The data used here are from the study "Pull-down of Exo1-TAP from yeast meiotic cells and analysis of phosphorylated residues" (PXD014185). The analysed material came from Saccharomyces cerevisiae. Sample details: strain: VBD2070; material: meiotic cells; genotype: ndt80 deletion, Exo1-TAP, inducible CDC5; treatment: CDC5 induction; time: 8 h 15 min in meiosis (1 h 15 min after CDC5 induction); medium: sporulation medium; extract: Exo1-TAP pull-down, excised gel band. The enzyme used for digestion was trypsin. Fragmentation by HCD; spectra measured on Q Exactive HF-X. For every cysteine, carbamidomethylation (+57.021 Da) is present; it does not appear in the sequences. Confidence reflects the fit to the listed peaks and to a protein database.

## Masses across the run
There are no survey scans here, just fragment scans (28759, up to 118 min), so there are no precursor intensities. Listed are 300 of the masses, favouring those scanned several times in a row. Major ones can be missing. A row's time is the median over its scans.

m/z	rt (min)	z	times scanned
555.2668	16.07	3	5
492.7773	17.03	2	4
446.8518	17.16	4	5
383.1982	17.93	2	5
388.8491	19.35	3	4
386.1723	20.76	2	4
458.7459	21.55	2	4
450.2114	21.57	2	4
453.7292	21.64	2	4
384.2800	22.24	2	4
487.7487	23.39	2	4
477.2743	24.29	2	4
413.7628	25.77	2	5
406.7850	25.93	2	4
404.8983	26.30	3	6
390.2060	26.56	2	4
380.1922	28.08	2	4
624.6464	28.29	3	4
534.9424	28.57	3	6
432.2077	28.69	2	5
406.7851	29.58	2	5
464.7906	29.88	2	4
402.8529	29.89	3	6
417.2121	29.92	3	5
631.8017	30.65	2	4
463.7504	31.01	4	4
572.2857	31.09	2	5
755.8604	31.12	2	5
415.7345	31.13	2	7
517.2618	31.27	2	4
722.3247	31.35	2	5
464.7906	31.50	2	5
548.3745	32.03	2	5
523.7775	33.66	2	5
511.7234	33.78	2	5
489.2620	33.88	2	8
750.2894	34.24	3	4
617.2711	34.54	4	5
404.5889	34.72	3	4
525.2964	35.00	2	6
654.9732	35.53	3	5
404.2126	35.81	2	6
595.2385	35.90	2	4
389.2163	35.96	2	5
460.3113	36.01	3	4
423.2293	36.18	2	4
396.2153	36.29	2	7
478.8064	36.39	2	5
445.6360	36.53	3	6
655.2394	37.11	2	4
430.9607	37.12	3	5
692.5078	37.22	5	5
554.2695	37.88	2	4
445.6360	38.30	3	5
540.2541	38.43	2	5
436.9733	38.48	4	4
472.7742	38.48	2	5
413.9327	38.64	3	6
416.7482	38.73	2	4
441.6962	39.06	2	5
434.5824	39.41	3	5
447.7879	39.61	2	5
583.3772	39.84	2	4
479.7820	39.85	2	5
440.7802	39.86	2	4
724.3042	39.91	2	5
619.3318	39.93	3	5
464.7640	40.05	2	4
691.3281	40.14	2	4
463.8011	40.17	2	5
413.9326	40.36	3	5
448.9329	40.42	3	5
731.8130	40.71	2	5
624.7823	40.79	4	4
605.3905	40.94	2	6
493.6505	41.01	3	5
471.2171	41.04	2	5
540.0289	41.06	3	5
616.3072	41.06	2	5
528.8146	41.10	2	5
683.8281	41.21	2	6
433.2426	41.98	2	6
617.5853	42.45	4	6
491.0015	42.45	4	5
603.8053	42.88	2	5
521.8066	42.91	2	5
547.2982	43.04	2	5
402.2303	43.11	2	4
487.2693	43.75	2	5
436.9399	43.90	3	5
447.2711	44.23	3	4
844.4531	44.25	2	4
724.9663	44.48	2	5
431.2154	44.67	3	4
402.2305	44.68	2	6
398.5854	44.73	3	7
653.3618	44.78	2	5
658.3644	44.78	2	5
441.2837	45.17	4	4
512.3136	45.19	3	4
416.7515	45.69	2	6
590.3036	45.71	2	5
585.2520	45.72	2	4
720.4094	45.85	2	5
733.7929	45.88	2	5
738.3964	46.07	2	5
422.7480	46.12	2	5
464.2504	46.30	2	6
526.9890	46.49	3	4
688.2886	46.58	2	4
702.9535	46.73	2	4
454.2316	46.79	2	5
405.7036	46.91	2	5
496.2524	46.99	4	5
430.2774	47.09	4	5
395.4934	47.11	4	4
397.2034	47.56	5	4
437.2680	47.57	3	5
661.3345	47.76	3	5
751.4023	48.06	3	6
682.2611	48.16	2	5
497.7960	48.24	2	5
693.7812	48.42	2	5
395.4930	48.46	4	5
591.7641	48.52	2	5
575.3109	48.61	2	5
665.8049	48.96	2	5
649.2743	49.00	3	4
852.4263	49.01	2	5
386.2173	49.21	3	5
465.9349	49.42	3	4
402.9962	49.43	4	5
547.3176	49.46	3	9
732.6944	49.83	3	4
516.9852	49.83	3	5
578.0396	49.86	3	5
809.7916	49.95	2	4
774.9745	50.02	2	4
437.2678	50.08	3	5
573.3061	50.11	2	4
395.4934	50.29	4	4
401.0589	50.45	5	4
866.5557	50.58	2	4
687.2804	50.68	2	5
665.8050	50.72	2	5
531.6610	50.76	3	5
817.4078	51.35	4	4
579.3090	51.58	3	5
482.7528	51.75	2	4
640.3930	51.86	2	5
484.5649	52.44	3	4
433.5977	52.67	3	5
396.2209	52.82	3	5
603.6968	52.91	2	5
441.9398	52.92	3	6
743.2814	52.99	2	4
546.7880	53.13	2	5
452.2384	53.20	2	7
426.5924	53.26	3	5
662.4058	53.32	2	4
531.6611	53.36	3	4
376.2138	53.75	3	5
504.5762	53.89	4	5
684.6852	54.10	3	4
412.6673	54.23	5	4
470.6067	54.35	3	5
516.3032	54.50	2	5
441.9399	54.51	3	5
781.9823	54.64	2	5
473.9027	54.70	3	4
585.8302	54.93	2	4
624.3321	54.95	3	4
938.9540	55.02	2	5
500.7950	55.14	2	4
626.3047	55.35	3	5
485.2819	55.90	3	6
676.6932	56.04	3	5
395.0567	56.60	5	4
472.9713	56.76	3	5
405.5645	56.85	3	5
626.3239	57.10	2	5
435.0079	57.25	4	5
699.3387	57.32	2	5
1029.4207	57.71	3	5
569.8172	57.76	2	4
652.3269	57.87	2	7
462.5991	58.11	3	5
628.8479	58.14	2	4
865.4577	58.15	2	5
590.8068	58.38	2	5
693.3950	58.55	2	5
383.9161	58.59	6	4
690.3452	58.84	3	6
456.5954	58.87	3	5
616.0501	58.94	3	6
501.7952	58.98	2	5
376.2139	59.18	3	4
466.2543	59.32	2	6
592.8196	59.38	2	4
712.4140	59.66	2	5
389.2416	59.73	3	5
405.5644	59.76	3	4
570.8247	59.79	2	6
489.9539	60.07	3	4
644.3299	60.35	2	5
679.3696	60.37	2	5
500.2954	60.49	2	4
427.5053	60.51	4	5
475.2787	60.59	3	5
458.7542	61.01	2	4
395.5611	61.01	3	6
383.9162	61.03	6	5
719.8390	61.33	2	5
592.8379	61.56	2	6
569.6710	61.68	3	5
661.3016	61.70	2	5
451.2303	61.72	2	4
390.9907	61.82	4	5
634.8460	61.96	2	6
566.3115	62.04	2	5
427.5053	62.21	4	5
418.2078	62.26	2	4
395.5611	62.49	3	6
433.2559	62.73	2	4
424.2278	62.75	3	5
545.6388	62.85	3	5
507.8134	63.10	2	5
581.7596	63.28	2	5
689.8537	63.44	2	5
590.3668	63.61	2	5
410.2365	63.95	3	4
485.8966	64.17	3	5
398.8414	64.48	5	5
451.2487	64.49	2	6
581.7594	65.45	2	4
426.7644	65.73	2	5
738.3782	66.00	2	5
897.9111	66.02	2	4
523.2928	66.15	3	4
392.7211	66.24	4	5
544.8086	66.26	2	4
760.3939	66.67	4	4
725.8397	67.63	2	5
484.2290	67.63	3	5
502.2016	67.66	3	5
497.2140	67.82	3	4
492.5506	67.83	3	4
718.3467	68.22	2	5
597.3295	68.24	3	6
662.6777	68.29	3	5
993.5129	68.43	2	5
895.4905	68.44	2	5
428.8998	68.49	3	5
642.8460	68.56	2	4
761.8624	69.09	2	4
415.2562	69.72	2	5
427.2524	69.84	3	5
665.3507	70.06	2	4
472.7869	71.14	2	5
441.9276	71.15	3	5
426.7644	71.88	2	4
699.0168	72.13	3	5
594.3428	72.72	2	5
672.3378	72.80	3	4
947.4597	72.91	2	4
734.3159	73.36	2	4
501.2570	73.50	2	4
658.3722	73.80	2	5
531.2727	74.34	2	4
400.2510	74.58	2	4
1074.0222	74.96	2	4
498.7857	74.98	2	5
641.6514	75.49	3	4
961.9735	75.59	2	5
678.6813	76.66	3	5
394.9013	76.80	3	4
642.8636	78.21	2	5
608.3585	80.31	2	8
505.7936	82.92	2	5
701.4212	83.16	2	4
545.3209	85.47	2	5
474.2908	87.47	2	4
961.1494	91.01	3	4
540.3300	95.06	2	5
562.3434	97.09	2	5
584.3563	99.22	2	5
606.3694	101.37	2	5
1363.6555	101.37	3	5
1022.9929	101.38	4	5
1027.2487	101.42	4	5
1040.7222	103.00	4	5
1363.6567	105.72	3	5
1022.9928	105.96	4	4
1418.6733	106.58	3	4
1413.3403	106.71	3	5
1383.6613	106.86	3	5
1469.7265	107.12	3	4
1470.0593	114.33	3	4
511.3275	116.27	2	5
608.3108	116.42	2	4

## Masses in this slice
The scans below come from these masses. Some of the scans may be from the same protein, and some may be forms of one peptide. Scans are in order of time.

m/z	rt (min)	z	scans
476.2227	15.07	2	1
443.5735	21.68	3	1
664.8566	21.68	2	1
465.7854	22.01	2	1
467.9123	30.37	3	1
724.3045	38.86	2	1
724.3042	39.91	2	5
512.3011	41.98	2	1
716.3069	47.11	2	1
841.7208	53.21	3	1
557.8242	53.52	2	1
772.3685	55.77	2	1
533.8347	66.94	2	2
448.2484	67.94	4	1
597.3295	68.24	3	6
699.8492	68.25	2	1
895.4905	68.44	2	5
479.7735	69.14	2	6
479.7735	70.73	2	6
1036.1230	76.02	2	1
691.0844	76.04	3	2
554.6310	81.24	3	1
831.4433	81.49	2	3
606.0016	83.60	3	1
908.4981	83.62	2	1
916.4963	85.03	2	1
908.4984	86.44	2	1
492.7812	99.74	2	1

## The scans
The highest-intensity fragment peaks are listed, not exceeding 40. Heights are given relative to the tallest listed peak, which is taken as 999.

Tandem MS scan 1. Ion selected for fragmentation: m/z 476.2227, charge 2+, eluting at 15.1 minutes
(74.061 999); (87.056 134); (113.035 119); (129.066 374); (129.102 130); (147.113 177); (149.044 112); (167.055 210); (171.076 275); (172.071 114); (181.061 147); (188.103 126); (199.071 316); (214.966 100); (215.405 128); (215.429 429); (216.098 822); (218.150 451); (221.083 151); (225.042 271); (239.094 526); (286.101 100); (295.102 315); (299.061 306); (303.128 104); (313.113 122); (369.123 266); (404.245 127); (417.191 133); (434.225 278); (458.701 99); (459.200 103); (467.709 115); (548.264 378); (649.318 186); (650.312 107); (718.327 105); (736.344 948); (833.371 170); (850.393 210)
Assigned peaks: 147.113 -> y1 | 218.150 -> y2 | 434.225 -> y4 | 548.264 -> y5 | 649.318 -> y6 | 736.344 -> y7 | 850.393 -> y8 | 216.098 -> b2 | 303.128 -> b3 | 129.102 -> y1-18 | 417.191 -> y4-17 | 718.327 -> y7-18 | 833.371 -> y8-17 | 199.071 -> b2-17 | 286.101 -> b3-17 | 74.061 -> a1 | 188.103 -> a2 | 467.709 -> precursor-17^2+ | 87.056 -> N immonium
First choice: TNSTNSEAK, probability 99%
Source protein: a variant or close relative of Exodeoxyribonuclease 1 (EXO1, P39875)

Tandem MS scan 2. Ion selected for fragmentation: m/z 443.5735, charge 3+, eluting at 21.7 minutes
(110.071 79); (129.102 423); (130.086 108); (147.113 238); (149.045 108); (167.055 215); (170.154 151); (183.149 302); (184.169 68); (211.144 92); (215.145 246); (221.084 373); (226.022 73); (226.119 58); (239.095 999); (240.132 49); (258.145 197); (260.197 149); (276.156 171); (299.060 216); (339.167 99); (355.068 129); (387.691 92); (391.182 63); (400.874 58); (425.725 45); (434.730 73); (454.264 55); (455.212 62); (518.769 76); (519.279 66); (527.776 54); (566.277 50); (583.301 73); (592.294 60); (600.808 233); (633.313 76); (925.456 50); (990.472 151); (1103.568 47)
Assigned peaks: 147.113 -> y1 | 276.156 -> y2 | 391.182 -> y3 | 519.279 -> y4 | 633.313 -> y5 | 990.472 -> y8 | 1103.568 -> y9 | 600.808 -> y10^2+ | 400.874 -> y10^3+ | 454.264 -> b4 | 583.301 -> b5 | 129.102 -> y1-18 | 130.086 -> y1-17 | 258.145 -> y2-18 | 592.294 -> y10-17^2+ | 566.277 -> b5-17 | 518.769 -> b9-17^2+ | 455.212 -> int. PIDE
First choice: KPIDELNKDEK, probability 99%
Source protein: U2 snRNP component HSH155 (HSH155, P49955)

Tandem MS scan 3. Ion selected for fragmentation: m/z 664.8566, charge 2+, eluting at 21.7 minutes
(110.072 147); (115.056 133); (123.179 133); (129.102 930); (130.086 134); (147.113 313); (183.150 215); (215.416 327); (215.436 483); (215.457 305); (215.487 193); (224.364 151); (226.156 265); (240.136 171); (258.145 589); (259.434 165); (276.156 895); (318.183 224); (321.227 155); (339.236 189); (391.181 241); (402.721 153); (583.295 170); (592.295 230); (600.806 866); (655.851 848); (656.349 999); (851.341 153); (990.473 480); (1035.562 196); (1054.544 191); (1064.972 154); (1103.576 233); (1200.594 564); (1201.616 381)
Same neutral mass as scan 2, in a different charge state and at about the same time. The peaks in common include scan 2's y1, y2, y3, y8, y9 and y10^2+.
Assigned peaks: 147.113 -> y1 | 276.156 -> y2 | 391.181 -> y3 | 990.473 -> y8 | 1103.576 -> y9 | 1200.594 -> y10 | 600.806 -> y10^2+ | 226.156 -> b2 | 339.236 -> b3 | 129.102 -> y1-18 | 130.086 -> y1-17 | 258.145 -> y2-18 | 592.295 -> y10-17^2+ | 321.227 -> b3-18 | 1035.562 -> b9-18 | 583.295 -> b10-17^2+ | 655.851 -> precursor-18^2+ | 656.349 -> precursor-17^2+
First choice: KPIDELNKDEK, probability 99%
Source protein: U2 snRNP component HSH155 (HSH155, P49955)

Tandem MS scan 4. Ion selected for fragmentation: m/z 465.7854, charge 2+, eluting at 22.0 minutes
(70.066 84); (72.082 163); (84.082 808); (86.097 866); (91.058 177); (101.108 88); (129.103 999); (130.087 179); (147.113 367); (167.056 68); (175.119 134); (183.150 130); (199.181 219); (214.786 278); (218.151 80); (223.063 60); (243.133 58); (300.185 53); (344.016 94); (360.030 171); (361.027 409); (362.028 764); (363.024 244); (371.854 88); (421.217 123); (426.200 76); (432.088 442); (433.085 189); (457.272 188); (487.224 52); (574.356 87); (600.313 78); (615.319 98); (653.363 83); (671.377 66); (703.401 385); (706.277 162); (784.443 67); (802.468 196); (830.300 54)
Assigned peaks: 147.113 -> y1 | 574.356 -> y5 | 703.401 -> y6 | 802.468 -> y7 | 671.377 -> b6 | 129.103 -> y1-18 | 130.087 -> y1-17 | 653.363 -> b6-18 | 101.108 -> a1 | 457.272 -> precursor-17^2+ | 72.082 -> V immonium | 84.082 -> K-17 immonium | 86.097 -> L/I immonium
First choice: KVEVNTIK, probability 95%
Source protein: U2 snRNP component HSH155 (HSH155, P49955)

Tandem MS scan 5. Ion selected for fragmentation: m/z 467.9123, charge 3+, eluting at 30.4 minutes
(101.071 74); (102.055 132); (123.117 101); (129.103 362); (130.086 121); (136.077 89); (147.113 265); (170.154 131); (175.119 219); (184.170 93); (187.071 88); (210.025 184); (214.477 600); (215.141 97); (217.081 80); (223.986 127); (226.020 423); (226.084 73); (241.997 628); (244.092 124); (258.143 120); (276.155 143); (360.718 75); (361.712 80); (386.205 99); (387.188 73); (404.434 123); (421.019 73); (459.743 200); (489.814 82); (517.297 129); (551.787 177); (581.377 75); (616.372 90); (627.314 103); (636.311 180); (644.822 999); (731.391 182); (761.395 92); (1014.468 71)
Assigned peaks: 147.113 -> y1 | 276.155 -> y2 | 517.297 -> y4 | 731.391 -> y6 | 551.787 -> y9^2+ | 644.822 -> y11^2+ | 129.103 -> y1-18 | 130.086 -> y1-17 | 258.143 -> y2-18 | 386.205 -> y3-18 | 387.188 -> y3-17 | 636.311 -> y11-17^2+ | 101.071 -> Q immonium | 102.055 -> E immonium
First choice: IGENEKDVLQEK, probability 99%
Source protein: U2 snRNP component HSH155 (HSH155, P49955)

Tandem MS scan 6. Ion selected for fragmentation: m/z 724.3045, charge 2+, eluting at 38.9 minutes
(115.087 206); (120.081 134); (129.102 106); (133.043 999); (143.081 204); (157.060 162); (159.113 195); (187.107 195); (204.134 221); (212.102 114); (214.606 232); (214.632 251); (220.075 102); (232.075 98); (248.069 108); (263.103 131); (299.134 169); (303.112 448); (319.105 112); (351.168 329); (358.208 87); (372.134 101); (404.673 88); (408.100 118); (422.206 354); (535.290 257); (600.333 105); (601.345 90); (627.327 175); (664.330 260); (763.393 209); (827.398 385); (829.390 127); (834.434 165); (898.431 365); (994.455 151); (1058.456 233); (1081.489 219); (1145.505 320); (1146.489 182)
Assigned peaks: 204.134 -> y2 | 351.168 -> y3 | 422.206 -> y4 | 535.290 -> y5 | 664.330 -> y6 | 827.398 -> y7 | 898.431 -> y8 | 1058.456 -> y9 | 1145.505 -> y10 | 143.081 -> b2 | 303.112 -> b3 | 129.102 -> y1-18 | 187.107 -> y2-17 | 358.208 -> y4-64 | 600.333 -> y6-64 | 763.393 -> y7-64 | 834.434 -> y8-64 | 1081.489 -> y10-64 | 372.134 -> b4-18 | 115.087 -> a2 | 220.075 -> int. CS-28 | 232.075 -> int. AC | 248.069 -> int. CS | 319.105 -> int. ACS | 408.100 -> int. CSC | 133.043 -> C(cam) immonium
First choice: AACSCAYELAM[Oxidation]GK, probability 99%
Source protein: Exodeoxyribonuclease 1 (EXO1, P39875)

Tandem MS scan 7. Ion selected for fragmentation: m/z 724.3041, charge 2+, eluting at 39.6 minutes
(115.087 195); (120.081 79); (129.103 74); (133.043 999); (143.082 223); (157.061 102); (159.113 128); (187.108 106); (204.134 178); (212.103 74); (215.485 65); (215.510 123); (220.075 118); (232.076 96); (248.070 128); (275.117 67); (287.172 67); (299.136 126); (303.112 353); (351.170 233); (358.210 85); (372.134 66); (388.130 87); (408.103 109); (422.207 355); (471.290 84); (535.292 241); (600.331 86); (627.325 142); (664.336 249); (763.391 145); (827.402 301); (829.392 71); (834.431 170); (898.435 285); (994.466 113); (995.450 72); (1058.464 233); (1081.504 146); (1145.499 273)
The same precursor as scan 6. The peaks in common include that scan's y3, y4, y5, y6, y7, y8, y9 and y10.
Assigned peaks: 204.134 -> y2 | 351.170 -> y3 | 422.207 -> y4 | 535.292 -> y5 | 664.336 -> y6 | 827.402 -> y7 | 898.435 -> y8 | 1058.464 -> y9 | 1145.499 -> y10 | 143.082 -> b2 | 303.112 -> b3 | 129.103 -> y1-18 | 187.108 -> y2-17 | 287.172 -> y3-64 | 358.210 -> y4-64 | 471.290 -> y5-64 | 834.431 -> y8-64 | 994.466 -> y9-64 | 1081.504 -> y10-64 | 372.134 -> b4-18 | 115.087 -> a2 | 275.117 -> a3 | 220.075 -> int. CS-28 | 232.076 -> int. AC | 248.070 -> int. CS | 408.103 -> int. CSC | 133.043 -> C(cam) immonium
First choice: AACSCAYELAM[Oxidation]GK, probability 99%
Source protein: Exodeoxyribonuclease 1 (EXO1, P39875)

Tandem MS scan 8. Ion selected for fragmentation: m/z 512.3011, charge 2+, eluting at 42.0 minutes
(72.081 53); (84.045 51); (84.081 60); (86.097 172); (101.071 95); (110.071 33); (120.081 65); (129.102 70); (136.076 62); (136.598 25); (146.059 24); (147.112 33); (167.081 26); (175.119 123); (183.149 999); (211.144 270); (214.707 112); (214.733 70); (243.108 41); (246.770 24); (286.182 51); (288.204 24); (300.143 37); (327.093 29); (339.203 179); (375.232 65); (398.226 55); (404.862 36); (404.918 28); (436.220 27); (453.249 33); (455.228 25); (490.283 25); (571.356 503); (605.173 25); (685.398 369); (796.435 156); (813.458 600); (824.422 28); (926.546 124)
Assigned peaks: 175.119 -> y1 | 288.204 -> y2 | 375.232 -> y3 | 571.356 -> y5 | 286.182 -> y5^2+ | 685.398 -> y6 | 813.458 -> y7 | 926.546 -> y8 | 211.144 -> b2 | 339.203 -> b3 | 453.249 -> b4 | 796.435 -> y7-17 | 398.226 -> y7-18^2+ | 436.220 -> b4-17 | 183.149 -> a2 | 243.108 -> int. QN | 72.081 -> V immonium | 84.045 -> Q-17 immonium | 86.097 -> L/I immonium | 101.071 -> Q immonium
First choice: PIQNPVSLR, probability 99%
Source protein: Exodeoxyribonuclease 1 (EXO1, P39875)

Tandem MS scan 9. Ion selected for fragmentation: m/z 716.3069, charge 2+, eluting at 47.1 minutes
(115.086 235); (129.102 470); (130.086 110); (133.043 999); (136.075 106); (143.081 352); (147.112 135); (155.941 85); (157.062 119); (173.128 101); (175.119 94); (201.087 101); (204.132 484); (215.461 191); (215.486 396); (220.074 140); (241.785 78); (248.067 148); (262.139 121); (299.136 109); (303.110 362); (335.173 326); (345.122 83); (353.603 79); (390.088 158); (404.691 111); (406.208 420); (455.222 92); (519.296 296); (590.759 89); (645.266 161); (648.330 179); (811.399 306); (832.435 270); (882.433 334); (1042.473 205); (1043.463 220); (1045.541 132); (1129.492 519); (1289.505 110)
Relative to scan 7, this peptide measures about 15.99 Da lighter. The peaks in common include scan 7's b2, b3 and y2. Shifted by that mass: scan 7's y3 to 335.173, y4 to 406.208, y5 to 519.296, y6 to 648.330, y7 to 811.399.
Assigned peaks: 147.112 -> y1 | 204.132 -> y2 | 335.173 -> y3 | 406.208 -> y4 | 519.296 -> y5 | 648.330 -> y6 | 811.399 -> y7 | 882.433 -> y8 | 1042.473 -> y9 | 1129.492 -> y10 | 645.266 -> y11^2+ | 143.081 -> b2 | 303.110 -> b3 | 129.102 -> y1-18 | 130.086 -> y1-17 | 115.086 -> a2 | 220.074 -> int. CS-28 | 248.067 -> int. CS | 133.043 -> C(cam) immonium | 136.075 -> Y immonium
First choice: AACSCAYELAMGK, probability 99%
Source protein: Exodeoxyribonuclease 1 (EXO1, P39875)

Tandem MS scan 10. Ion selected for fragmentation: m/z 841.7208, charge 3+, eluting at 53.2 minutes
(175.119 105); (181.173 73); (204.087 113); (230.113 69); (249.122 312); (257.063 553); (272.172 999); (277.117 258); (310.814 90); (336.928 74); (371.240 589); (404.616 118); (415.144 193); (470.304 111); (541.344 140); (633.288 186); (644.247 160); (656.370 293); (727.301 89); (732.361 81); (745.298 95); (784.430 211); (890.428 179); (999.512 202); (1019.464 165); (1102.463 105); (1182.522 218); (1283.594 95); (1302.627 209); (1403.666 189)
Assigned peaks: 175.119 -> y1 | 272.172 -> y2 | 371.240 -> y3 | 470.304 -> y4 | 541.344 -> y5 | 656.370 -> y6 | 784.430 -> y7 | 999.512 -> y9 | 1302.627 -> y12 | 1403.666 -> y13 | 277.117 -> b2 | 1102.463 -> b10-18 | 249.122 -> a2 | 230.113 -> int. TQ | 415.144 -> int. PDSD | 644.247 -> int. PDSDTQ
First choice: FEPDSDTQTVTSSENTQDAVVPR, probability 99%
Source protein: U2 snRNP component HSH155 (HSH155, P49955)

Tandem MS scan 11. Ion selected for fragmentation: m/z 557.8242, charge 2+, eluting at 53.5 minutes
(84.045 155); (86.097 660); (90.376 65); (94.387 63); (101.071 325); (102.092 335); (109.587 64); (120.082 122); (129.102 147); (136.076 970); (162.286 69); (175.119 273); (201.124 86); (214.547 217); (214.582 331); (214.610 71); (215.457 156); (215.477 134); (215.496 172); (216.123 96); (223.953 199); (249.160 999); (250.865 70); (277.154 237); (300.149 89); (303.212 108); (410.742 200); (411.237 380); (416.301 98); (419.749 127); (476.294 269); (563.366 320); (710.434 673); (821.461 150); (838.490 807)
Assigned peaks: 175.119 -> y1 | 303.212 -> y2 | 416.301 -> y3 | 563.366 -> y4 | 710.434 -> y5 | 838.490 -> y6 | 419.749 -> y6^2+ | 476.294 -> y7^2+ | 277.154 -> b2 | 821.461 -> y6-17 | 411.237 -> y6-17^2+ | 249.160 -> a2 | 84.045 -> Q-17 immonium | 86.097 -> L/I immonium | 101.071 -> Q immonium | 120.082 -> F immonium | 136.076 -> Y immonium
First choice: YLQFFIKR, probability 99%
Source protein: Exodeoxyribonuclease 1 (EXO1, P39875) (or a close relative)

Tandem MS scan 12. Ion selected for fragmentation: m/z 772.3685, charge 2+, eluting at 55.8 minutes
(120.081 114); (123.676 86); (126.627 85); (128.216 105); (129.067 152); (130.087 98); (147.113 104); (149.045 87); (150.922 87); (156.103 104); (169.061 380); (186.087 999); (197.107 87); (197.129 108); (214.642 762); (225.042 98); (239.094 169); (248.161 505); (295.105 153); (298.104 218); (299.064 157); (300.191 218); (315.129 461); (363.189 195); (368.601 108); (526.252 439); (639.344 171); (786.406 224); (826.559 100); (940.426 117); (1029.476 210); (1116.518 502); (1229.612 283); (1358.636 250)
Assigned peaks: 147.113 -> y1 | 248.161 -> y2 | 363.189 -> y3 | 526.252 -> y4 | 639.344 -> y5 | 786.406 -> y6 | 1029.476 -> y8 | 1116.518 -> y9 | 1229.612 -> y10 | 1358.636 -> y11 | 186.087 -> b2 | 315.129 -> b3 | 130.087 -> y1-17 | 169.061 -> b2-17 | 298.104 -> b3-17 | 120.081 -> F immonium
First choice: GQELSNEFIYDTK, probability 99%
Source protein: GID complex subunit 1 (VID30, P53076)

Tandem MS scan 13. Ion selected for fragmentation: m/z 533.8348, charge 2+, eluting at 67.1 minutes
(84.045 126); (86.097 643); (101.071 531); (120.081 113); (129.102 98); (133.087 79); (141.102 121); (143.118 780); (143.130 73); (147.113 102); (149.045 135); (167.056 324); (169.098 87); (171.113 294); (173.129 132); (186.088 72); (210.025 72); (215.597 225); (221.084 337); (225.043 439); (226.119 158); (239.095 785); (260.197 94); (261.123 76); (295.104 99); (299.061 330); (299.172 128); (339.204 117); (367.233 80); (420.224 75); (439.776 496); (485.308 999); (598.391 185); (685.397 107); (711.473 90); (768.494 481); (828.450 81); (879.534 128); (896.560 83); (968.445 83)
Assigned peaks: 147.113 -> y1 | 260.197 -> y2 | 485.308 -> y4 | 598.391 -> y5 | 711.473 -> y6 | 768.494 -> y7 | 896.560 -> y8 | 171.113 -> b2 | 299.172 -> b3 | 129.102 -> y1-18 | 879.534 -> y8-17 | 143.118 -> a2 | 186.088 -> int. QG | 226.119 -> int. PQ | 339.204 -> int. LPQ | 84.045 -> Q-17 immonium | 86.097 -> L/I immonium | 101.071 -> Q immonium
First choice: GIQGLLPQLK, probability 99%
Source protein: Exodeoxyribonuclease 1 (EXO1, P39875)

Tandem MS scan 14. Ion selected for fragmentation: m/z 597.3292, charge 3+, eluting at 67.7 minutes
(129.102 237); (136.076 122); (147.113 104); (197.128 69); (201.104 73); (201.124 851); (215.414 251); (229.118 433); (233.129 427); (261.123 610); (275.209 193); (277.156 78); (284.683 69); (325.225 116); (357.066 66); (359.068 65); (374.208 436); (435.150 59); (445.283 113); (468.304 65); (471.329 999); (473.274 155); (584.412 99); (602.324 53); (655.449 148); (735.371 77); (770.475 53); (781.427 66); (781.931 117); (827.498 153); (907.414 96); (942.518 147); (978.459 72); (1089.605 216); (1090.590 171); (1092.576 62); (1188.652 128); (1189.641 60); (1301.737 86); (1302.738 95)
Assigned peaks: 147.113 -> y1 | 275.209 -> y2 | 471.329 -> y4 | 584.412 -> y5 | 655.449 -> y6 | 770.475 -> y7 | 827.498 -> y8 | 942.518 -> y9 | 1089.605 -> y10 | 1188.652 -> y11 | 1301.737 -> y12 | 781.427 -> y14^2+ | 229.118 -> b2 | 602.324 -> b5 | 129.102 -> y1-18 | 201.124 -> a2 | 197.128 -> int. PV | 233.129 -> int. PY-28 | 261.123 -> int. PY | 277.156 -> int. YL | 325.225 -> int. PVK | 374.208 -> int. PYL | 435.150 -> int. FDGD | 473.274 -> int. PYLV | 735.371 -> int. PYLVFD | 136.076 -> Y immonium | 781.931 -> y14^2+ isotope | 1302.738 -> y12 isotope
First choice: VEPYLVFDGDAIPVKK, probability 99%
Source protein: Exodeoxyribonuclease 1 (EXO1, P39875)

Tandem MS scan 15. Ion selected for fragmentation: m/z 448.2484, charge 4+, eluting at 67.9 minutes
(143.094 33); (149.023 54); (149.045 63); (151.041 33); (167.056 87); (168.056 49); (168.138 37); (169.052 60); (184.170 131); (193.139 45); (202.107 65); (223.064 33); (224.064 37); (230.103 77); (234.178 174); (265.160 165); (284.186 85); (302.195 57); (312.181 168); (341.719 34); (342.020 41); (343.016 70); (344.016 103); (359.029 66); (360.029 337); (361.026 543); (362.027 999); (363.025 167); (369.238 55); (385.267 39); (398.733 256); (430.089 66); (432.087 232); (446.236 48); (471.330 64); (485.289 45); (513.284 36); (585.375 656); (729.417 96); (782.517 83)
Assigned peaks: 471.330 -> y4
First choice: VEPYLVFDGDAIPVKK, probability 60%
Source protein: Exodeoxyribonuclease 1 (EXO1, P39875), if the peptide is right

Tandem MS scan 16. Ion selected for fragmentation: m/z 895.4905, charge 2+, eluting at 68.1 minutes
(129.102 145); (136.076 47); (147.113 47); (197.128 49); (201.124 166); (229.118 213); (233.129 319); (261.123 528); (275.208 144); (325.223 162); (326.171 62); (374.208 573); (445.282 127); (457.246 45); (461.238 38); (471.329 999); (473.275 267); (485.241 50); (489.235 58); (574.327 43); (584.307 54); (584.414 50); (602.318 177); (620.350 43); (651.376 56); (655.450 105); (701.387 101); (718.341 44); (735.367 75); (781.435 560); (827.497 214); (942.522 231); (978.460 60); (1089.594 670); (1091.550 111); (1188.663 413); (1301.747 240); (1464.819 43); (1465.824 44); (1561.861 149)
Same neutral mass as scan 14, in a different charge state and at about the same time. Recurring here: that scan's y5, y6, y8, y9, y10, y11, y12 and y14^2+.
Assigned peaks: 147.113 -> y1 | 275.208 -> y2 | 471.329 -> y4 | 584.414 -> y5 | 655.450 -> y6 | 827.497 -> y8 | 942.522 -> y9 | 1089.594 -> y10 | 1188.663 -> y11 | 1301.747 -> y12 | 651.376 -> y12^2+ | 1464.819 -> y13 | 1561.861 -> y14 | 781.435 -> y14^2+ | 229.118 -> b2 | 326.171 -> b3 | 489.235 -> b4 | 602.318 -> b5 | 701.387 -> b6 | 129.102 -> y1-18 | 584.307 -> b5-18 | 201.124 -> a2 | 461.238 -> a4 | 574.327 -> a5 | 197.128 -> int. PV | 233.129 -> int. PY-28 | 261.123 -> int. PY | 325.223 -> int. PVK | 374.208 -> int. PYL | 473.275 -> int. PYLV | 735.367 -> int. PYLVFD | 136.076 -> Y immonium | 1465.824 -> y13 isotope
First choice: VEPYLVFDGDAIPVKK, probability 99%
Source protein: Exodeoxyribonuclease 1 (EXO1, P39875)

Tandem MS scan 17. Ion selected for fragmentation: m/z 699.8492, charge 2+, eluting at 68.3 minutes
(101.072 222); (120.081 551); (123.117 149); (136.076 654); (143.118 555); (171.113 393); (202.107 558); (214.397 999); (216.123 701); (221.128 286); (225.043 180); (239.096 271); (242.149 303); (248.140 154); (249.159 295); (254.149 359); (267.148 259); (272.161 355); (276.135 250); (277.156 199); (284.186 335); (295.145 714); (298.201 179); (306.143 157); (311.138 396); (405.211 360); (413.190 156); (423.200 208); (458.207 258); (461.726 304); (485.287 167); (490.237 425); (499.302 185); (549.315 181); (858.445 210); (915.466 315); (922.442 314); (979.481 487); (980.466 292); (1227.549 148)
Assigned peaks: 549.315 -> y4 | 922.442 -> y7 | 461.726 -> y7^2+ | 490.237 -> y8^2+ | 171.113 -> b2 | 272.161 -> b3 | 858.445 -> y7-64 | 915.466 -> y8-64 | 254.149 -> b3-18 | 143.118 -> a2 | 306.143 -> int. TFG | 405.211 -> int. VTFG | 120.081 -> F immonium
First choice: AVTFGPEM[Oxidation]IFNR via the M+1 peak, probability 85%
Source protein: U2 snRNP component HSH155 (HSH155, P49955)

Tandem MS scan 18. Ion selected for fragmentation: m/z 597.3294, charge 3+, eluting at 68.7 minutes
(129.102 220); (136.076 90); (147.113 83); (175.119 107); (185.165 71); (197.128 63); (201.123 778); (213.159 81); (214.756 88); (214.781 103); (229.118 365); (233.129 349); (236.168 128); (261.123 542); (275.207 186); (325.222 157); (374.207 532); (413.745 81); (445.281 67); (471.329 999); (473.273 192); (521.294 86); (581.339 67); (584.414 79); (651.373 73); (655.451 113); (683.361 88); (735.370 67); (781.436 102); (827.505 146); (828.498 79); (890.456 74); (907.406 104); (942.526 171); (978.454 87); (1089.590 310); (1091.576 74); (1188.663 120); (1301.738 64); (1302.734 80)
Same neutral mass as scan 16, at another charge. Shared peaks include that scan's y6, y8, y9, y10, y11, y12, y12^2+ and y14^2+.
Assigned peaks: 147.113 -> y1 | 275.207 -> y2 | 471.329 -> y4 | 236.168 -> y4^2+ | 584.414 -> y5 | 655.451 -> y6 | 827.505 -> y8 | 942.526 -> y9 | 1089.590 -> y10 | 1188.663 -> y11 | 1301.738 -> y12 | 651.373 -> y12^2+ | 781.436 -> y14^2+ | 521.294 -> y14^3+ | 229.118 -> b2 | 129.102 -> y1-18 | 201.123 -> a2 | 185.165 -> int. LV-28 | 197.128 -> int. PV | 213.159 -> int. LV | 233.129 -> int. PY-28 | 261.123 -> int. PY | 325.222 -> int. PVK | 374.207 -> int. PYL | 473.273 -> int. PYLV | 735.370 -> int. PYLVFD | 136.076 -> Y immonium | 1302.734 -> y12 isotope
First choice: VEPYLVFDGDAIPVKK, probability 99%
Source protein: Exodeoxyribonuclease 1 (EXO1, P39875)

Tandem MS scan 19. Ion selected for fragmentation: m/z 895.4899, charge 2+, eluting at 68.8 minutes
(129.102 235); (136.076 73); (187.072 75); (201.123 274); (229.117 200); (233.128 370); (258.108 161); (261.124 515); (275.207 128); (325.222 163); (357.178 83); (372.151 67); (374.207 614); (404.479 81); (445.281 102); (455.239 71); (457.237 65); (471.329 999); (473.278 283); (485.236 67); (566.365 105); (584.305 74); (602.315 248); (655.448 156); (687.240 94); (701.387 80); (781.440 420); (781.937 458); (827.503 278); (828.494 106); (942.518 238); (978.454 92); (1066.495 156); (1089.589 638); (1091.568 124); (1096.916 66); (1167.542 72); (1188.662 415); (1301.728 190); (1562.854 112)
Same neutral mass as scan 14, at another charge. Recurring here: that scan's y4, y6, y8, y9, y10, y11, y12 and y14^2+.
Assigned peaks: 275.207 -> y2 | 471.329 -> y4 | 655.448 -> y6 | 827.503 -> y8 | 942.518 -> y9 | 1089.589 -> y10 | 1188.662 -> y11 | 1301.728 -> y12 | 781.440 -> y14^2+ | 229.117 -> b2 | 602.315 -> b5 | 701.387 -> b6 | 129.102 -> y1-18 | 584.305 -> b5-18 | 201.123 -> a2 | 187.072 -> int. DA | 233.128 -> int. PY-28 | 261.124 -> int. PY | 325.222 -> int. PVK | 357.178 -> int. GDAI | 374.207 -> int. PYL | 473.278 -> int. PYLV | 136.076 -> Y immonium | 781.937 -> y14^2+ isotope
First choice: VEPYLVFDGDAIPVKK, probability 99%
Source protein: Exodeoxyribonuclease 1 (EXO1, P39875)

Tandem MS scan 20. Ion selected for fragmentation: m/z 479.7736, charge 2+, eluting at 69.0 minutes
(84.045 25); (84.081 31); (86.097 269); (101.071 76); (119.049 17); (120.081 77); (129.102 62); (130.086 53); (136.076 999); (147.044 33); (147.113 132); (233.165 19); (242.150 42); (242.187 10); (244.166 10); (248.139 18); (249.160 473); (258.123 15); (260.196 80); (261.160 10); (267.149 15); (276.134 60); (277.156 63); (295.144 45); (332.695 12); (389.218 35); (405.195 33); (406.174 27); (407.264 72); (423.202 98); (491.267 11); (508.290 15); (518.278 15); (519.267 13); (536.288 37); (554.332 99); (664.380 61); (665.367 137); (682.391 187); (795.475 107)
Against scan 11, the neutral mass is about 156.10 Da lighter. Shared peaks include scan 11's b2. Shifted by that mass: scan 11's y2 to 147.113 (y1 here), y3 to 260.196 (y2 here), y4 to 407.264 (y3 here), y5 to 554.332 (y4 here), y6 to 682.391 (y5 here).
Assigned peaks: 147.113 -> y1 | 260.196 -> y2 | 407.264 -> y3 | 554.332 -> y4 | 682.391 -> y5 | 795.475 -> y6 | 277.156 -> b2 | 129.102 -> y1-18 | 130.086 -> y1-17 | 242.187 -> y2-18 | 665.367 -> y5-17 | 249.160 -> a2 | 233.165 -> int. FI-28 | 242.150 -> int. LQ | 248.139 -> int. QF-28 | 261.160 -> int. FI | 267.149 -> int. FF-28 | 276.134 -> int. QF | 295.144 -> int. FF | 389.218 -> int. LQF | 423.202 -> int. QFF | 536.288 -> int. LQFF | 84.045 -> Q-17 immonium | 84.081 -> K-17 immonium | 86.097 -> L/I immonium | 101.071 -> Q immonium | 120.081 -> F immonium | 136.076 -> Y immonium
First choice: YLQFFIK, probability 99%
Source protein: Exodeoxyribonuclease 1 (EXO1, P39875) (or a close relative)

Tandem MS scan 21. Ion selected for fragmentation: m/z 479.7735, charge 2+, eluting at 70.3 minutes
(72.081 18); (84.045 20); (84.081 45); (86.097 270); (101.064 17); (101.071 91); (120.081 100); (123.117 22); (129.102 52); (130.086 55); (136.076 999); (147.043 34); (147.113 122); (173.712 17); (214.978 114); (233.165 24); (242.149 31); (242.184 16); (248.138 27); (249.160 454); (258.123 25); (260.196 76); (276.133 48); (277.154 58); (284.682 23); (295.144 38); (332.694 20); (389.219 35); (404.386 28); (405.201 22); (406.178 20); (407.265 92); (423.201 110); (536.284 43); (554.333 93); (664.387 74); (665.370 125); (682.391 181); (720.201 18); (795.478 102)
The same precursor as scan 20. The peaks in common include that scan's b2, y1, y2, y3, y4, y5 and y6.
Assigned peaks: 147.113 -> y1 | 260.196 -> y2 | 407.265 -> y3 | 554.333 -> y4 | 682.391 -> y5 | 795.478 -> y6 | 277.154 -> b2 | 129.102 -> y1-18 | 130.086 -> y1-17 | 242.184 -> y2-18 | 665.370 -> y5-17 | 249.160 -> a2 | 242.149 -> int. LQ | 248.138 -> int. QF-28 | 276.133 -> int. QF | 295.144 -> int. FF | 389.219 -> int. LQF | 423.201 -> int. QFF | 536.284 -> int. LQFF | 84.045 -> Q-17 immonium | 84.081 -> K-17 immonium | 86.097 -> L/I immonium | 101.071 -> Q immonium | 120.081 -> F immonium | 136.076 -> Y immonium
First choice: YLQFFIK, probability 99%
Source protein: Exodeoxyribonuclease 1 (EXO1, P39875) (or a close relative)

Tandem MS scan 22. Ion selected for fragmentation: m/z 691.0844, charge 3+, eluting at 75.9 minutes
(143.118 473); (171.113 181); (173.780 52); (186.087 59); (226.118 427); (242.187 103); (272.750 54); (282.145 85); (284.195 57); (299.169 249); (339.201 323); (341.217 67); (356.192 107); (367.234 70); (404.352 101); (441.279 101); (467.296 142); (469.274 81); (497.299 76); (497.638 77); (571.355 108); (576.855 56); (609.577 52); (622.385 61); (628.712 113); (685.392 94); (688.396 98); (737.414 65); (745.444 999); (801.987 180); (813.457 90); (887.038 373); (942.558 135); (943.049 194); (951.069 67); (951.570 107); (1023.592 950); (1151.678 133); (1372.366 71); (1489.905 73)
Compared with scan 13, this peptide measures about 1004.58 Da heavier. Shared peaks include scan 13's b2 and b3. Moved by the same mass: scan 13's y1 to 1151.678 (y10 here).
Assigned peaks: 571.355 -> y5 | 685.392 -> y6 | 813.457 -> y7 | 1023.592 -> y9 | 1151.678 -> y10 | 745.444 -> y13^2+ | 801.987 -> y14^2+ | 887.038 -> y16^2+ | 951.069 -> y17^2+ | 171.113 -> b2 | 299.169 -> b3 | 356.192 -> b4 | 469.274 -> b5 | 688.396 -> y12-17^2+ | 942.558 -> y17-17^2+ | 282.145 -> b3-17 | 143.118 -> a2 | 441.279 -> a5 | 186.087 -> int. QG | 226.118 -> int. PQ | 242.187 -> int. LK | 284.195 -> int. GLL | 339.201 -> int. LPQ | 467.296 -> int. PQLK | 951.570 -> y17^2+ isotope
First choice: GIQGLLPQLKPIQNPVSLR, probability 99%
Source protein: Exodeoxyribonuclease 1 (EXO1, P39875)

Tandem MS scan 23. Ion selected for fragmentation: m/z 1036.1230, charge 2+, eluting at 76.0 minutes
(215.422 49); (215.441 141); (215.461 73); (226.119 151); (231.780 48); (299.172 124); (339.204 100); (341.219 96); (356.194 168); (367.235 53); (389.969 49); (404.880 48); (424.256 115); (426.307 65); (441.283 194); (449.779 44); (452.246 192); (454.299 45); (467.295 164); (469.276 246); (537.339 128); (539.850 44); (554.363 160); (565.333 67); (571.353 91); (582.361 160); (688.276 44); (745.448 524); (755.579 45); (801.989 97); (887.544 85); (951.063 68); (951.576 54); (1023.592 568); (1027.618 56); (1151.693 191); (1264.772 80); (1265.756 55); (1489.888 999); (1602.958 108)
Same neutral mass as scan 22, in a different charge state and at about the same time. Shared peaks include scan 22's b4, b5, y5, y9, y10, y13^2+, y14^2+ and y17^2+.
Assigned peaks: 571.353 -> y5 | 1023.592 -> y9 | 1151.693 -> y10 | 1264.772 -> y11 | 1489.888 -> y13 | 745.448 -> y13^2+ | 1602.958 -> y14 | 801.989 -> y14^2+ | 951.063 -> y17^2+ | 299.172 -> b3 | 356.194 -> b4 | 469.276 -> b5 | 582.361 -> b6 | 452.246 -> b5-17 | 565.333 -> b6-17 | 441.283 -> a5 | 554.363 -> a6 | 1027.618 -> precursor-17^2+ | 226.119 -> int. PQ | 339.204 -> int. LPQ | 467.295 -> int. PQLK
First choice: GIQGLLPQLKPIQNPVSLR, probability 99%
Source protein: Exodeoxyribonuclease 1 (EXO1, P39875)

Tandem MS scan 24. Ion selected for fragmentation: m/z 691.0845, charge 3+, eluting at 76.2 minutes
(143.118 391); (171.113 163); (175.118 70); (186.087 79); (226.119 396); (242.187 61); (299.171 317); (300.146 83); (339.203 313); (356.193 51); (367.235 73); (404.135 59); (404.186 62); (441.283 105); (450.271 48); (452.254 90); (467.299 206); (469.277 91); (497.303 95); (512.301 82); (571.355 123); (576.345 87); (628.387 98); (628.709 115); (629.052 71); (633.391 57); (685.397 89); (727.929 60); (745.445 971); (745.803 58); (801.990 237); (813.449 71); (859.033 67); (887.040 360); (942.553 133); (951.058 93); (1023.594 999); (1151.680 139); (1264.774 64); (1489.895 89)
Same neutral mass as scan 23, in a different charge state and at about the same time. Shared peaks include scan 23's y5, y9, y10, y11, y13, y13^2+, y14^2+ and y17^2+.
Assigned peaks: 175.118 -> y1 | 571.355 -> y5 | 685.397 -> y6 | 813.449 -> y7 | 1023.594 -> y9 | 512.301 -> y9^2+ | 1151.680 -> y10 | 576.345 -> y10^2+ | 1264.774 -> y11 | 1489.895 -> y13 | 745.445 -> y13^2+ | 801.990 -> y14^2+ | 887.040 -> y16^2+ | 951.058 -> y17^2+ | 171.113 -> b2 | 299.171 -> b3 | 356.193 -> b4 | 469.277 -> b5 | 942.553 -> y17-17^2+ | 452.254 -> b5-17 | 143.118 -> a2 | 441.283 -> a5 | 186.087 -> int. QG | 226.119 -> int. PQ | 242.187 -> int. LK | 339.203 -> int. LPQ | 467.299 -> int. PQLK
First choice: GIQGLLPQLKPIQNPVSLR, probability 99%
Source protein: Exodeoxyribonuclease 1 (EXO1, P39875)

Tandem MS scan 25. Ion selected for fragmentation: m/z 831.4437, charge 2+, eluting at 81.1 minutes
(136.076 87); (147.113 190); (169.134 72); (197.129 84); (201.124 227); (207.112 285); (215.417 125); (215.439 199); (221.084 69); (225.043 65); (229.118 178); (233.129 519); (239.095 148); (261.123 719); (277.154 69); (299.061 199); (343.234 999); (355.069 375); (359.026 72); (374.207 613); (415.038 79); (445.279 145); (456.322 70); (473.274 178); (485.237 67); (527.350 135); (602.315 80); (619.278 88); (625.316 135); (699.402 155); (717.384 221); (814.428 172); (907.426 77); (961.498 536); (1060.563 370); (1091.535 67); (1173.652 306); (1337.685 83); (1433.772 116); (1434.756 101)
Relative to scan 19, the neutral mass is about 128.09 Da lighter. Recurring here: scan 19's b2 and b5. Shifted by that mass: that scan's y2 to 147.113 (y1 here), y4 to 343.234 (y3 here), y6 to 527.350 (y5 here), y8 to 699.402 (y7 here), y9 to 814.428 (y8 here).
Assigned peaks: 147.113 -> y1 | 343.234 -> y3 | 456.322 -> y4 | 527.350 -> y5 | 699.402 -> y7 | 814.428 -> y8 | 961.498 -> y9 | 1060.563 -> y10 | 1173.652 -> y11 | 1433.772 -> y13 | 717.384 -> y13^2+ | 229.118 -> b2 | 602.315 -> b5 | 201.124 -> a2 | 169.134 -> int. PV-28 | 197.129 -> int. PV | 233.129 -> int. PY-28 | 261.123 -> int. PY | 277.154 -> int. YL | 374.207 -> int. PYL | 473.274 -> int. PYLV | 136.076 -> Y immonium
First choice: VEPYLVFDGDAIPVK, probability 99%
Source protein: Exodeoxyribonuclease 1 (EXO1, P39875)

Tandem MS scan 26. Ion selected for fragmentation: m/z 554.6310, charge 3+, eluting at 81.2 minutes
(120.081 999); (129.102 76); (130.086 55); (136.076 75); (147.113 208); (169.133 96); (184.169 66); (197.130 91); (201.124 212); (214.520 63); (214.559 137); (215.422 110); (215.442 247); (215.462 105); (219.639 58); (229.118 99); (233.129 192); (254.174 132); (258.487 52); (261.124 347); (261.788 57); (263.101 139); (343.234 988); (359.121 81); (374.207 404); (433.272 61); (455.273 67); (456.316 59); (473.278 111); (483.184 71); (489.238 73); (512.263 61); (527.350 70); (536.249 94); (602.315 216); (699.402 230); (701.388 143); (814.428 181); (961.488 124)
Same neutral mass as scan 25, in a different charge state and at about the same time. Shared peaks include that scan's b5, y1, y3, y4, y5, y7, y8 and y9.
Assigned peaks: 147.113 -> y1 | 343.234 -> y3 | 456.316 -> y4 | 527.350 -> y5 | 699.402 -> y7 | 814.428 -> y8 | 961.488 -> y9 | 229.118 -> b2 | 489.238 -> b4 | 602.315 -> b5 | 701.388 -> b6 | 129.102 -> y1-18 | 130.086 -> y1-17 | 201.124 -> a2 | 169.133 -> int. PV-28 | 197.130 -> int. PV | 233.129 -> int. PY-28 | 261.124 -> int. PY | 263.101 -> int. FD | 359.121 -> int. DGDA | 374.207 -> int. PYL | 473.278 -> int. PYLV | 120.081 -> F immonium | 136.076 -> Y immonium
First choice: VEPYLVFDGDAIPVK, probability 99%
Source protein: Exodeoxyribonuclease 1 (EXO1, P39875)

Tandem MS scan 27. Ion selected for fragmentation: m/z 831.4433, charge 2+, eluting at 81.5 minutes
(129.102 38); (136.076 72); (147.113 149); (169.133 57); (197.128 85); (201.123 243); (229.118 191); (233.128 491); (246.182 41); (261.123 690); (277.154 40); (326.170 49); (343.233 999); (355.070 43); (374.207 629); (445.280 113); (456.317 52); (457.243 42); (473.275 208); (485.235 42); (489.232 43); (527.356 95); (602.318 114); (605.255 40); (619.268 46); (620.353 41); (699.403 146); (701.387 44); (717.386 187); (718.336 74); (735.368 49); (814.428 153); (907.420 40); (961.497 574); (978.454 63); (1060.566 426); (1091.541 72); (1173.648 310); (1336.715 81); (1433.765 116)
Same precursor as scan 25 and at about the same time. Recurring here: scan 25's y5, y7, y8, y9, y10, y11, y13 and y13^2+.
Assigned peaks: 147.113 -> y1 | 246.182 -> y2 | 343.233 -> y3 | 456.317 -> y4 | 527.356 -> y5 | 699.403 -> y7 | 814.428 -> y8 | 961.497 -> y9 | 1060.566 -> y10 | 1173.648 -> y11 | 1336.715 -> y12 | 1433.765 -> y13 | 717.386 -> y13^2+ | 229.118 -> b2 | 326.170 -> b3 | 489.232 -> b4 | 602.318 -> b5 | 701.387 -> b6 | 129.102 -> y1-18 | 201.123 -> a2 | 169.133 -> int. PV-28 | 197.128 -> int. PV | 233.128 -> int. PY-28 | 261.123 -> int. PY | 277.154 -> int. YL | 374.207 -> int. PYL | 473.275 -> int. PYLV | 735.368 -> int. PYLVFD | 136.076 -> Y immonium
First choice: VEPYLVFDGDAIPVK, probability 99%
Source protein: Exodeoxyribonuclease 1 (EXO1, P39875)

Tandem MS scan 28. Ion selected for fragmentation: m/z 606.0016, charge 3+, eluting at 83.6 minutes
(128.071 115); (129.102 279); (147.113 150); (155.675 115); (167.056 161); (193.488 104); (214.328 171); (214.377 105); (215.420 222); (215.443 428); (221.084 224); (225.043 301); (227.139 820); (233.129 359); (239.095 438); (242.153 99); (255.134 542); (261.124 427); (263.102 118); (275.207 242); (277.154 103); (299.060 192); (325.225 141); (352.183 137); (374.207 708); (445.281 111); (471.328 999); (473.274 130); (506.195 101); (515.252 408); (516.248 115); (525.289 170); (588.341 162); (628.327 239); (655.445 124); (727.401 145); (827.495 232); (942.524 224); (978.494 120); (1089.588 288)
Against scan 16, the neutral mass is about 26.02 Da heavier. Shared peaks include that scan's y1, y2, y4, y6, y8, y9 and y10. Shifted by that mass: scan 16's b2 to 255.134, b3 to 352.183, b4 to 515.252, b5 to 628.327, b6 to 727.401.
Assigned peaks: 147.113 -> y1 | 275.207 -> y2 | 471.328 -> y4 | 655.445 -> y6 | 827.495 -> y8 | 942.524 -> y9 | 1089.588 -> y10 | 255.134 -> b2 | 352.183 -> b3 | 515.252 -> b4 | 628.327 -> b5 | 727.401 -> b6 | 129.102 -> y1-18 | 227.139 -> a2 | 233.129 -> int. PY-28 | 261.124 -> int. PY | 263.102 -> int. FD | 277.154 -> int. YL | 325.225 -> int. PVK | 374.207 -> int. PYL | 473.274 -> int. PYLV
First choice: [Delta:H(2)C(2)]-VEPYLVFDGDAIPVKK, probability 90%
Source protein: Exodeoxyribonuclease 1 (EXO1, P39875)

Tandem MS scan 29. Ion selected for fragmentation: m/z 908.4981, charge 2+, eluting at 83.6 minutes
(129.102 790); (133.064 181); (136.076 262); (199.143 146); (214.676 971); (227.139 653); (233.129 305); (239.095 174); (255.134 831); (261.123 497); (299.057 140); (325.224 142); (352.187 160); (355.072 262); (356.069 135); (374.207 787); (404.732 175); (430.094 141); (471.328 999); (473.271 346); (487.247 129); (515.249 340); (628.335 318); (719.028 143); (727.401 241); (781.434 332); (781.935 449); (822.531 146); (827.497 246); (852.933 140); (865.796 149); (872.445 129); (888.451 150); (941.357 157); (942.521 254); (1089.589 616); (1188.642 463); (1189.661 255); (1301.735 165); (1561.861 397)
Same neutral mass as scan 28, at another charge and at about the same time. Recurring here: that scan's b3, b4, b5, b6, y4, y8, y9 and y10.
Assigned peaks: 471.328 -> y4 | 827.497 -> y8 | 942.521 -> y9 | 1089.589 -> y10 | 1301.735 -> y12 | 1561.861 -> y14 | 781.434 -> y14^2+ | 255.134 -> b2 | 352.187 -> b3 | 515.249 -> b4 | 628.335 -> b5 | 727.401 -> b6 | 129.102 -> y1-18 | 227.139 -> a2 | 233.129 -> int. PY-28 | 261.123 -> int. PY | 325.224 -> int. PVK | 374.207 -> int. PYL | 136.076 -> Y immonium | 781.935 -> y14^2+ isotope
First choice: [Delta:H(2)C(2)]-VEPYLVFDGDAIPVKK, probability 85%
Source protein: Exodeoxyribonuclease 1 (EXO1, P39875)

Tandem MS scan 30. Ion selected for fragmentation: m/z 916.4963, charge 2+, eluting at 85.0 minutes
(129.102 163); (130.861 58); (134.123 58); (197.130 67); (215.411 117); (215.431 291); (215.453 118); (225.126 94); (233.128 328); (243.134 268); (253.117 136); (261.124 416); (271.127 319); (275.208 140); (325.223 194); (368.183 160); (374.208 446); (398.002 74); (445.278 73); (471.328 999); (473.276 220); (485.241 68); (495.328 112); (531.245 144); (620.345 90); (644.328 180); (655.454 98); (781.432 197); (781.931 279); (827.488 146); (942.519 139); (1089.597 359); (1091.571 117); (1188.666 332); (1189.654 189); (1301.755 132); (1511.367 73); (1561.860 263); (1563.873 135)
Against scan 16, the neutral mass is about 42.01 Da heavier. Shared peaks include scan 16's y6, y8, y9, y10, y11, y12, y14 and y14^2+. Moved by the same mass: scan 16's b2 to 271.127, b3 to 368.183, b4 to 531.245, b5 to 644.328.
Assigned peaks: 275.208 -> y2 | 471.328 -> y4 | 655.454 -> y6 | 827.488 -> y8 | 942.519 -> y9 | 1089.597 -> y10 | 1188.666 -> y11 | 1301.755 -> y12 | 1561.860 -> y14 | 781.432 -> y14^2+ | 271.127 -> b2 | 368.183 -> b3 | 531.245 -> b4 | 644.328 -> b5 | 129.102 -> y1-18 | 253.117 -> b2-18 | 243.134 -> a2 | 197.130 -> int. PV | 233.128 -> int. PY-28 | 261.124 -> int. PY | 325.223 -> int. PVK | 374.208 -> int. PYL | 473.276 -> int. PYLV | 620.345 -> int. PYLVF | 781.931 -> y14^2+ isotope
First choice: [Acetyl]-VEPYLVFDGDAIPVKK, probability 85%
Source protein: Exodeoxyribonuclease 1 (EXO1, P39875)

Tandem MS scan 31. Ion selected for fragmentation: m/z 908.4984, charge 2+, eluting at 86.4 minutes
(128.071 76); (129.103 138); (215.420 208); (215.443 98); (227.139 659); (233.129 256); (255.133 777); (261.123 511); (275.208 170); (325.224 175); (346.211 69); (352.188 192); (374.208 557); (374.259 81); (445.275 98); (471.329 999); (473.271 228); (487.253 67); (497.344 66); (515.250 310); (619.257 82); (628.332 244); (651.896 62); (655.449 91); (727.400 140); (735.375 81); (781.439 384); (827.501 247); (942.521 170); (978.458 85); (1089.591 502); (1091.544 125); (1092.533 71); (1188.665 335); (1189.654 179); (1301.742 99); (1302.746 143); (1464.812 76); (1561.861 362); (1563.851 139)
Same precursor as scan 29, but 3 min later. The peaks in common include scan 29's b6, y4, y8, y9, y10, y12, y14 and y14^2+.
Assigned peaks: 275.208 -> y2 | 471.329 -> y4 | 655.449 -> y6 | 827.501 -> y8 | 942.521 -> y9 | 1089.591 -> y10 | 1188.665 -> y11 | 1301.742 -> y12 | 1464.812 -> y13 | 1561.861 -> y14 | 781.439 -> y14^2+ | 255.133 -> b2 | 352.188 -> b3 | 515.250 -> b4 | 628.332 -> b5 | 727.400 -> b6 | 129.103 -> y1-18 | 227.139 -> a2 | 487.253 -> a4 | 233.129 -> int. PY-28 | 261.123 -> int. PY | 325.224 -> int. PVK | 374.208 -> int. PYL | 735.375 -> int. PYLVFD | 1302.746 -> y12 isotope
First choice: [Delta:H(2)C(2)]-VEPYLVFDGDAIPVKK, probability 85%
Source protein: Exodeoxyribonuclease 1 (EXO1, P39875)

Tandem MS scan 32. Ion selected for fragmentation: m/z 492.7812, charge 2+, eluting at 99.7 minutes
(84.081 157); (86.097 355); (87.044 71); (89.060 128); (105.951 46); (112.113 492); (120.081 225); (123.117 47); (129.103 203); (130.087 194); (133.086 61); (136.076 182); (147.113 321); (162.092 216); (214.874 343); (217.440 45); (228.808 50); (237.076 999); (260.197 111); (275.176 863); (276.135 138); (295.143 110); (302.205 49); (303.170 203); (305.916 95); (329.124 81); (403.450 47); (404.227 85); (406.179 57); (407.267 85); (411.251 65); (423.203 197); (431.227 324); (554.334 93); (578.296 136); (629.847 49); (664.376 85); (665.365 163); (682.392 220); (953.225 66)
Compared with scan 20, the neutral mass is about 26.02 Da heavier. Recurring here: that scan's y1, y2, y3, y4 and y5. Moved by the same mass: that scan's b2 to 303.170.
Assigned peaks: 147.113 -> y1 | 260.197 -> y2 | 407.267 -> y3 | 554.334 -> y4 | 682.392 -> y5 | 303.170 -> b2 | 431.227 -> b3 | 578.296 -> b4 | 129.103 -> y1-18 | 130.087 -> y1-17 | 665.365 -> y5-17 | 162.092 -> a1 | 275.176 -> a2 | 276.135 -> int. QF | 295.143 -> int. FF | 423.203 -> int. QFF | 84.081 -> K-17 immonium | 86.097 -> L/I immonium | 120.081 -> F immonium | 136.076 -> Y immonium
First choice: [Delta:H(2)C(2)]-YLQFFIK, probability 85%
Source protein: Exodeoxyribonuclease 1 (EXO1, P39875) (or a close relative)

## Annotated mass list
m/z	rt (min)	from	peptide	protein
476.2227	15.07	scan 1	TNSTNSEAK	a variant or close relative of EXO1
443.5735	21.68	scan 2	KPIDELNKDEK	HSH155
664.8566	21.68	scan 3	KPIDELNKDEK	HSH155
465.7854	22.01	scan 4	KVEVNTIK	HSH155
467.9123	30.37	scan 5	IGENEKDVLQEK	HSH155
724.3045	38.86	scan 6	AACSCAYELAM[Oxidation]GK	EXO1
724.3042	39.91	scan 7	AACSCAYELAM[Oxidation]GK	EXO1
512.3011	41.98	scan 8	PIQNPVSLR	EXO1
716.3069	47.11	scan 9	AACSCAYELAMGK	EXO1
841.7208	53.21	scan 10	FEPDSDTQTVTSSENTQDAVVPR	HSH155
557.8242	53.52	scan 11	YLQFFIKR	EXO1 (or a close relative)
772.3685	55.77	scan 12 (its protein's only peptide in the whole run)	GQELSNEFIYDTK	VID30 (rests on one peptide)
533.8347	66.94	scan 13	GIQGLLPQLK	EXO1
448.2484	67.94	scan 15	VEPYLVFDGDAIPVKK (uncertain)	EXO1, if the peptide is right
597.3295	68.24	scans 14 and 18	VEPYLVFDGDAIPVKK	EXO1
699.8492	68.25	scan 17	AVTFGPEM[Oxidation]IFNR via the M+1 peak	HSH155
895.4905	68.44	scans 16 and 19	VEPYLVFDGDAIPVKK	EXO1
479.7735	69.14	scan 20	YLQFFIK	EXO1 (or a close relative)
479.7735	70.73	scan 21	YLQFFIK	EXO1 (or a close relative)
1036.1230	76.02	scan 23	GIQGLLPQLKPIQNPVSLR	EXO1
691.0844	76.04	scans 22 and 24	GIQGLLPQLKPIQNPVSLR	EXO1
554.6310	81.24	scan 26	VEPYLVFDGDAIPVK	EXO1
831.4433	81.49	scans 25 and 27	VEPYLVFDGDAIPVK	EXO1
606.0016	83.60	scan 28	[Delta:H(2)C(2)]-VEPYLVFDGDAIPVKK	EXO1
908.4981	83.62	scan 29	[Delta:H(2)C(2)]-VEPYLVFDGDAIPVKK	EXO1
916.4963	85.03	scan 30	[Acetyl]-VEPYLVFDGDAIPVKK	EXO1
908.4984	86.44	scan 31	[Delta:H(2)C(2)]-VEPYLVFDGDAIPVKK	EXO1
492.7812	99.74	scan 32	[Delta:H(2)C(2)]-YLQFFIK	EXO1 (or a close relative)

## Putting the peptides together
- Scans 1, 6, 7, 8, 9, 11, 13, 14, 16, 18, 19, 20, 21, 22, 23, 24, 25, 26, 27, 28, 29, 30, 31 and 32: 9 peptides of Exodeoxyribonuclease 1 (EXO1, P39875) or of its close relatives. Scan 15 may belong here too.
- Scans 2, 3, 4, 5, 10 and 17: 5 peptides of U2 snRNP component HSH155 (HSH155, P49955). These scans cover residues 40-51, 73-95, 151-161, 192-203 and 699-706 of its 971 residues.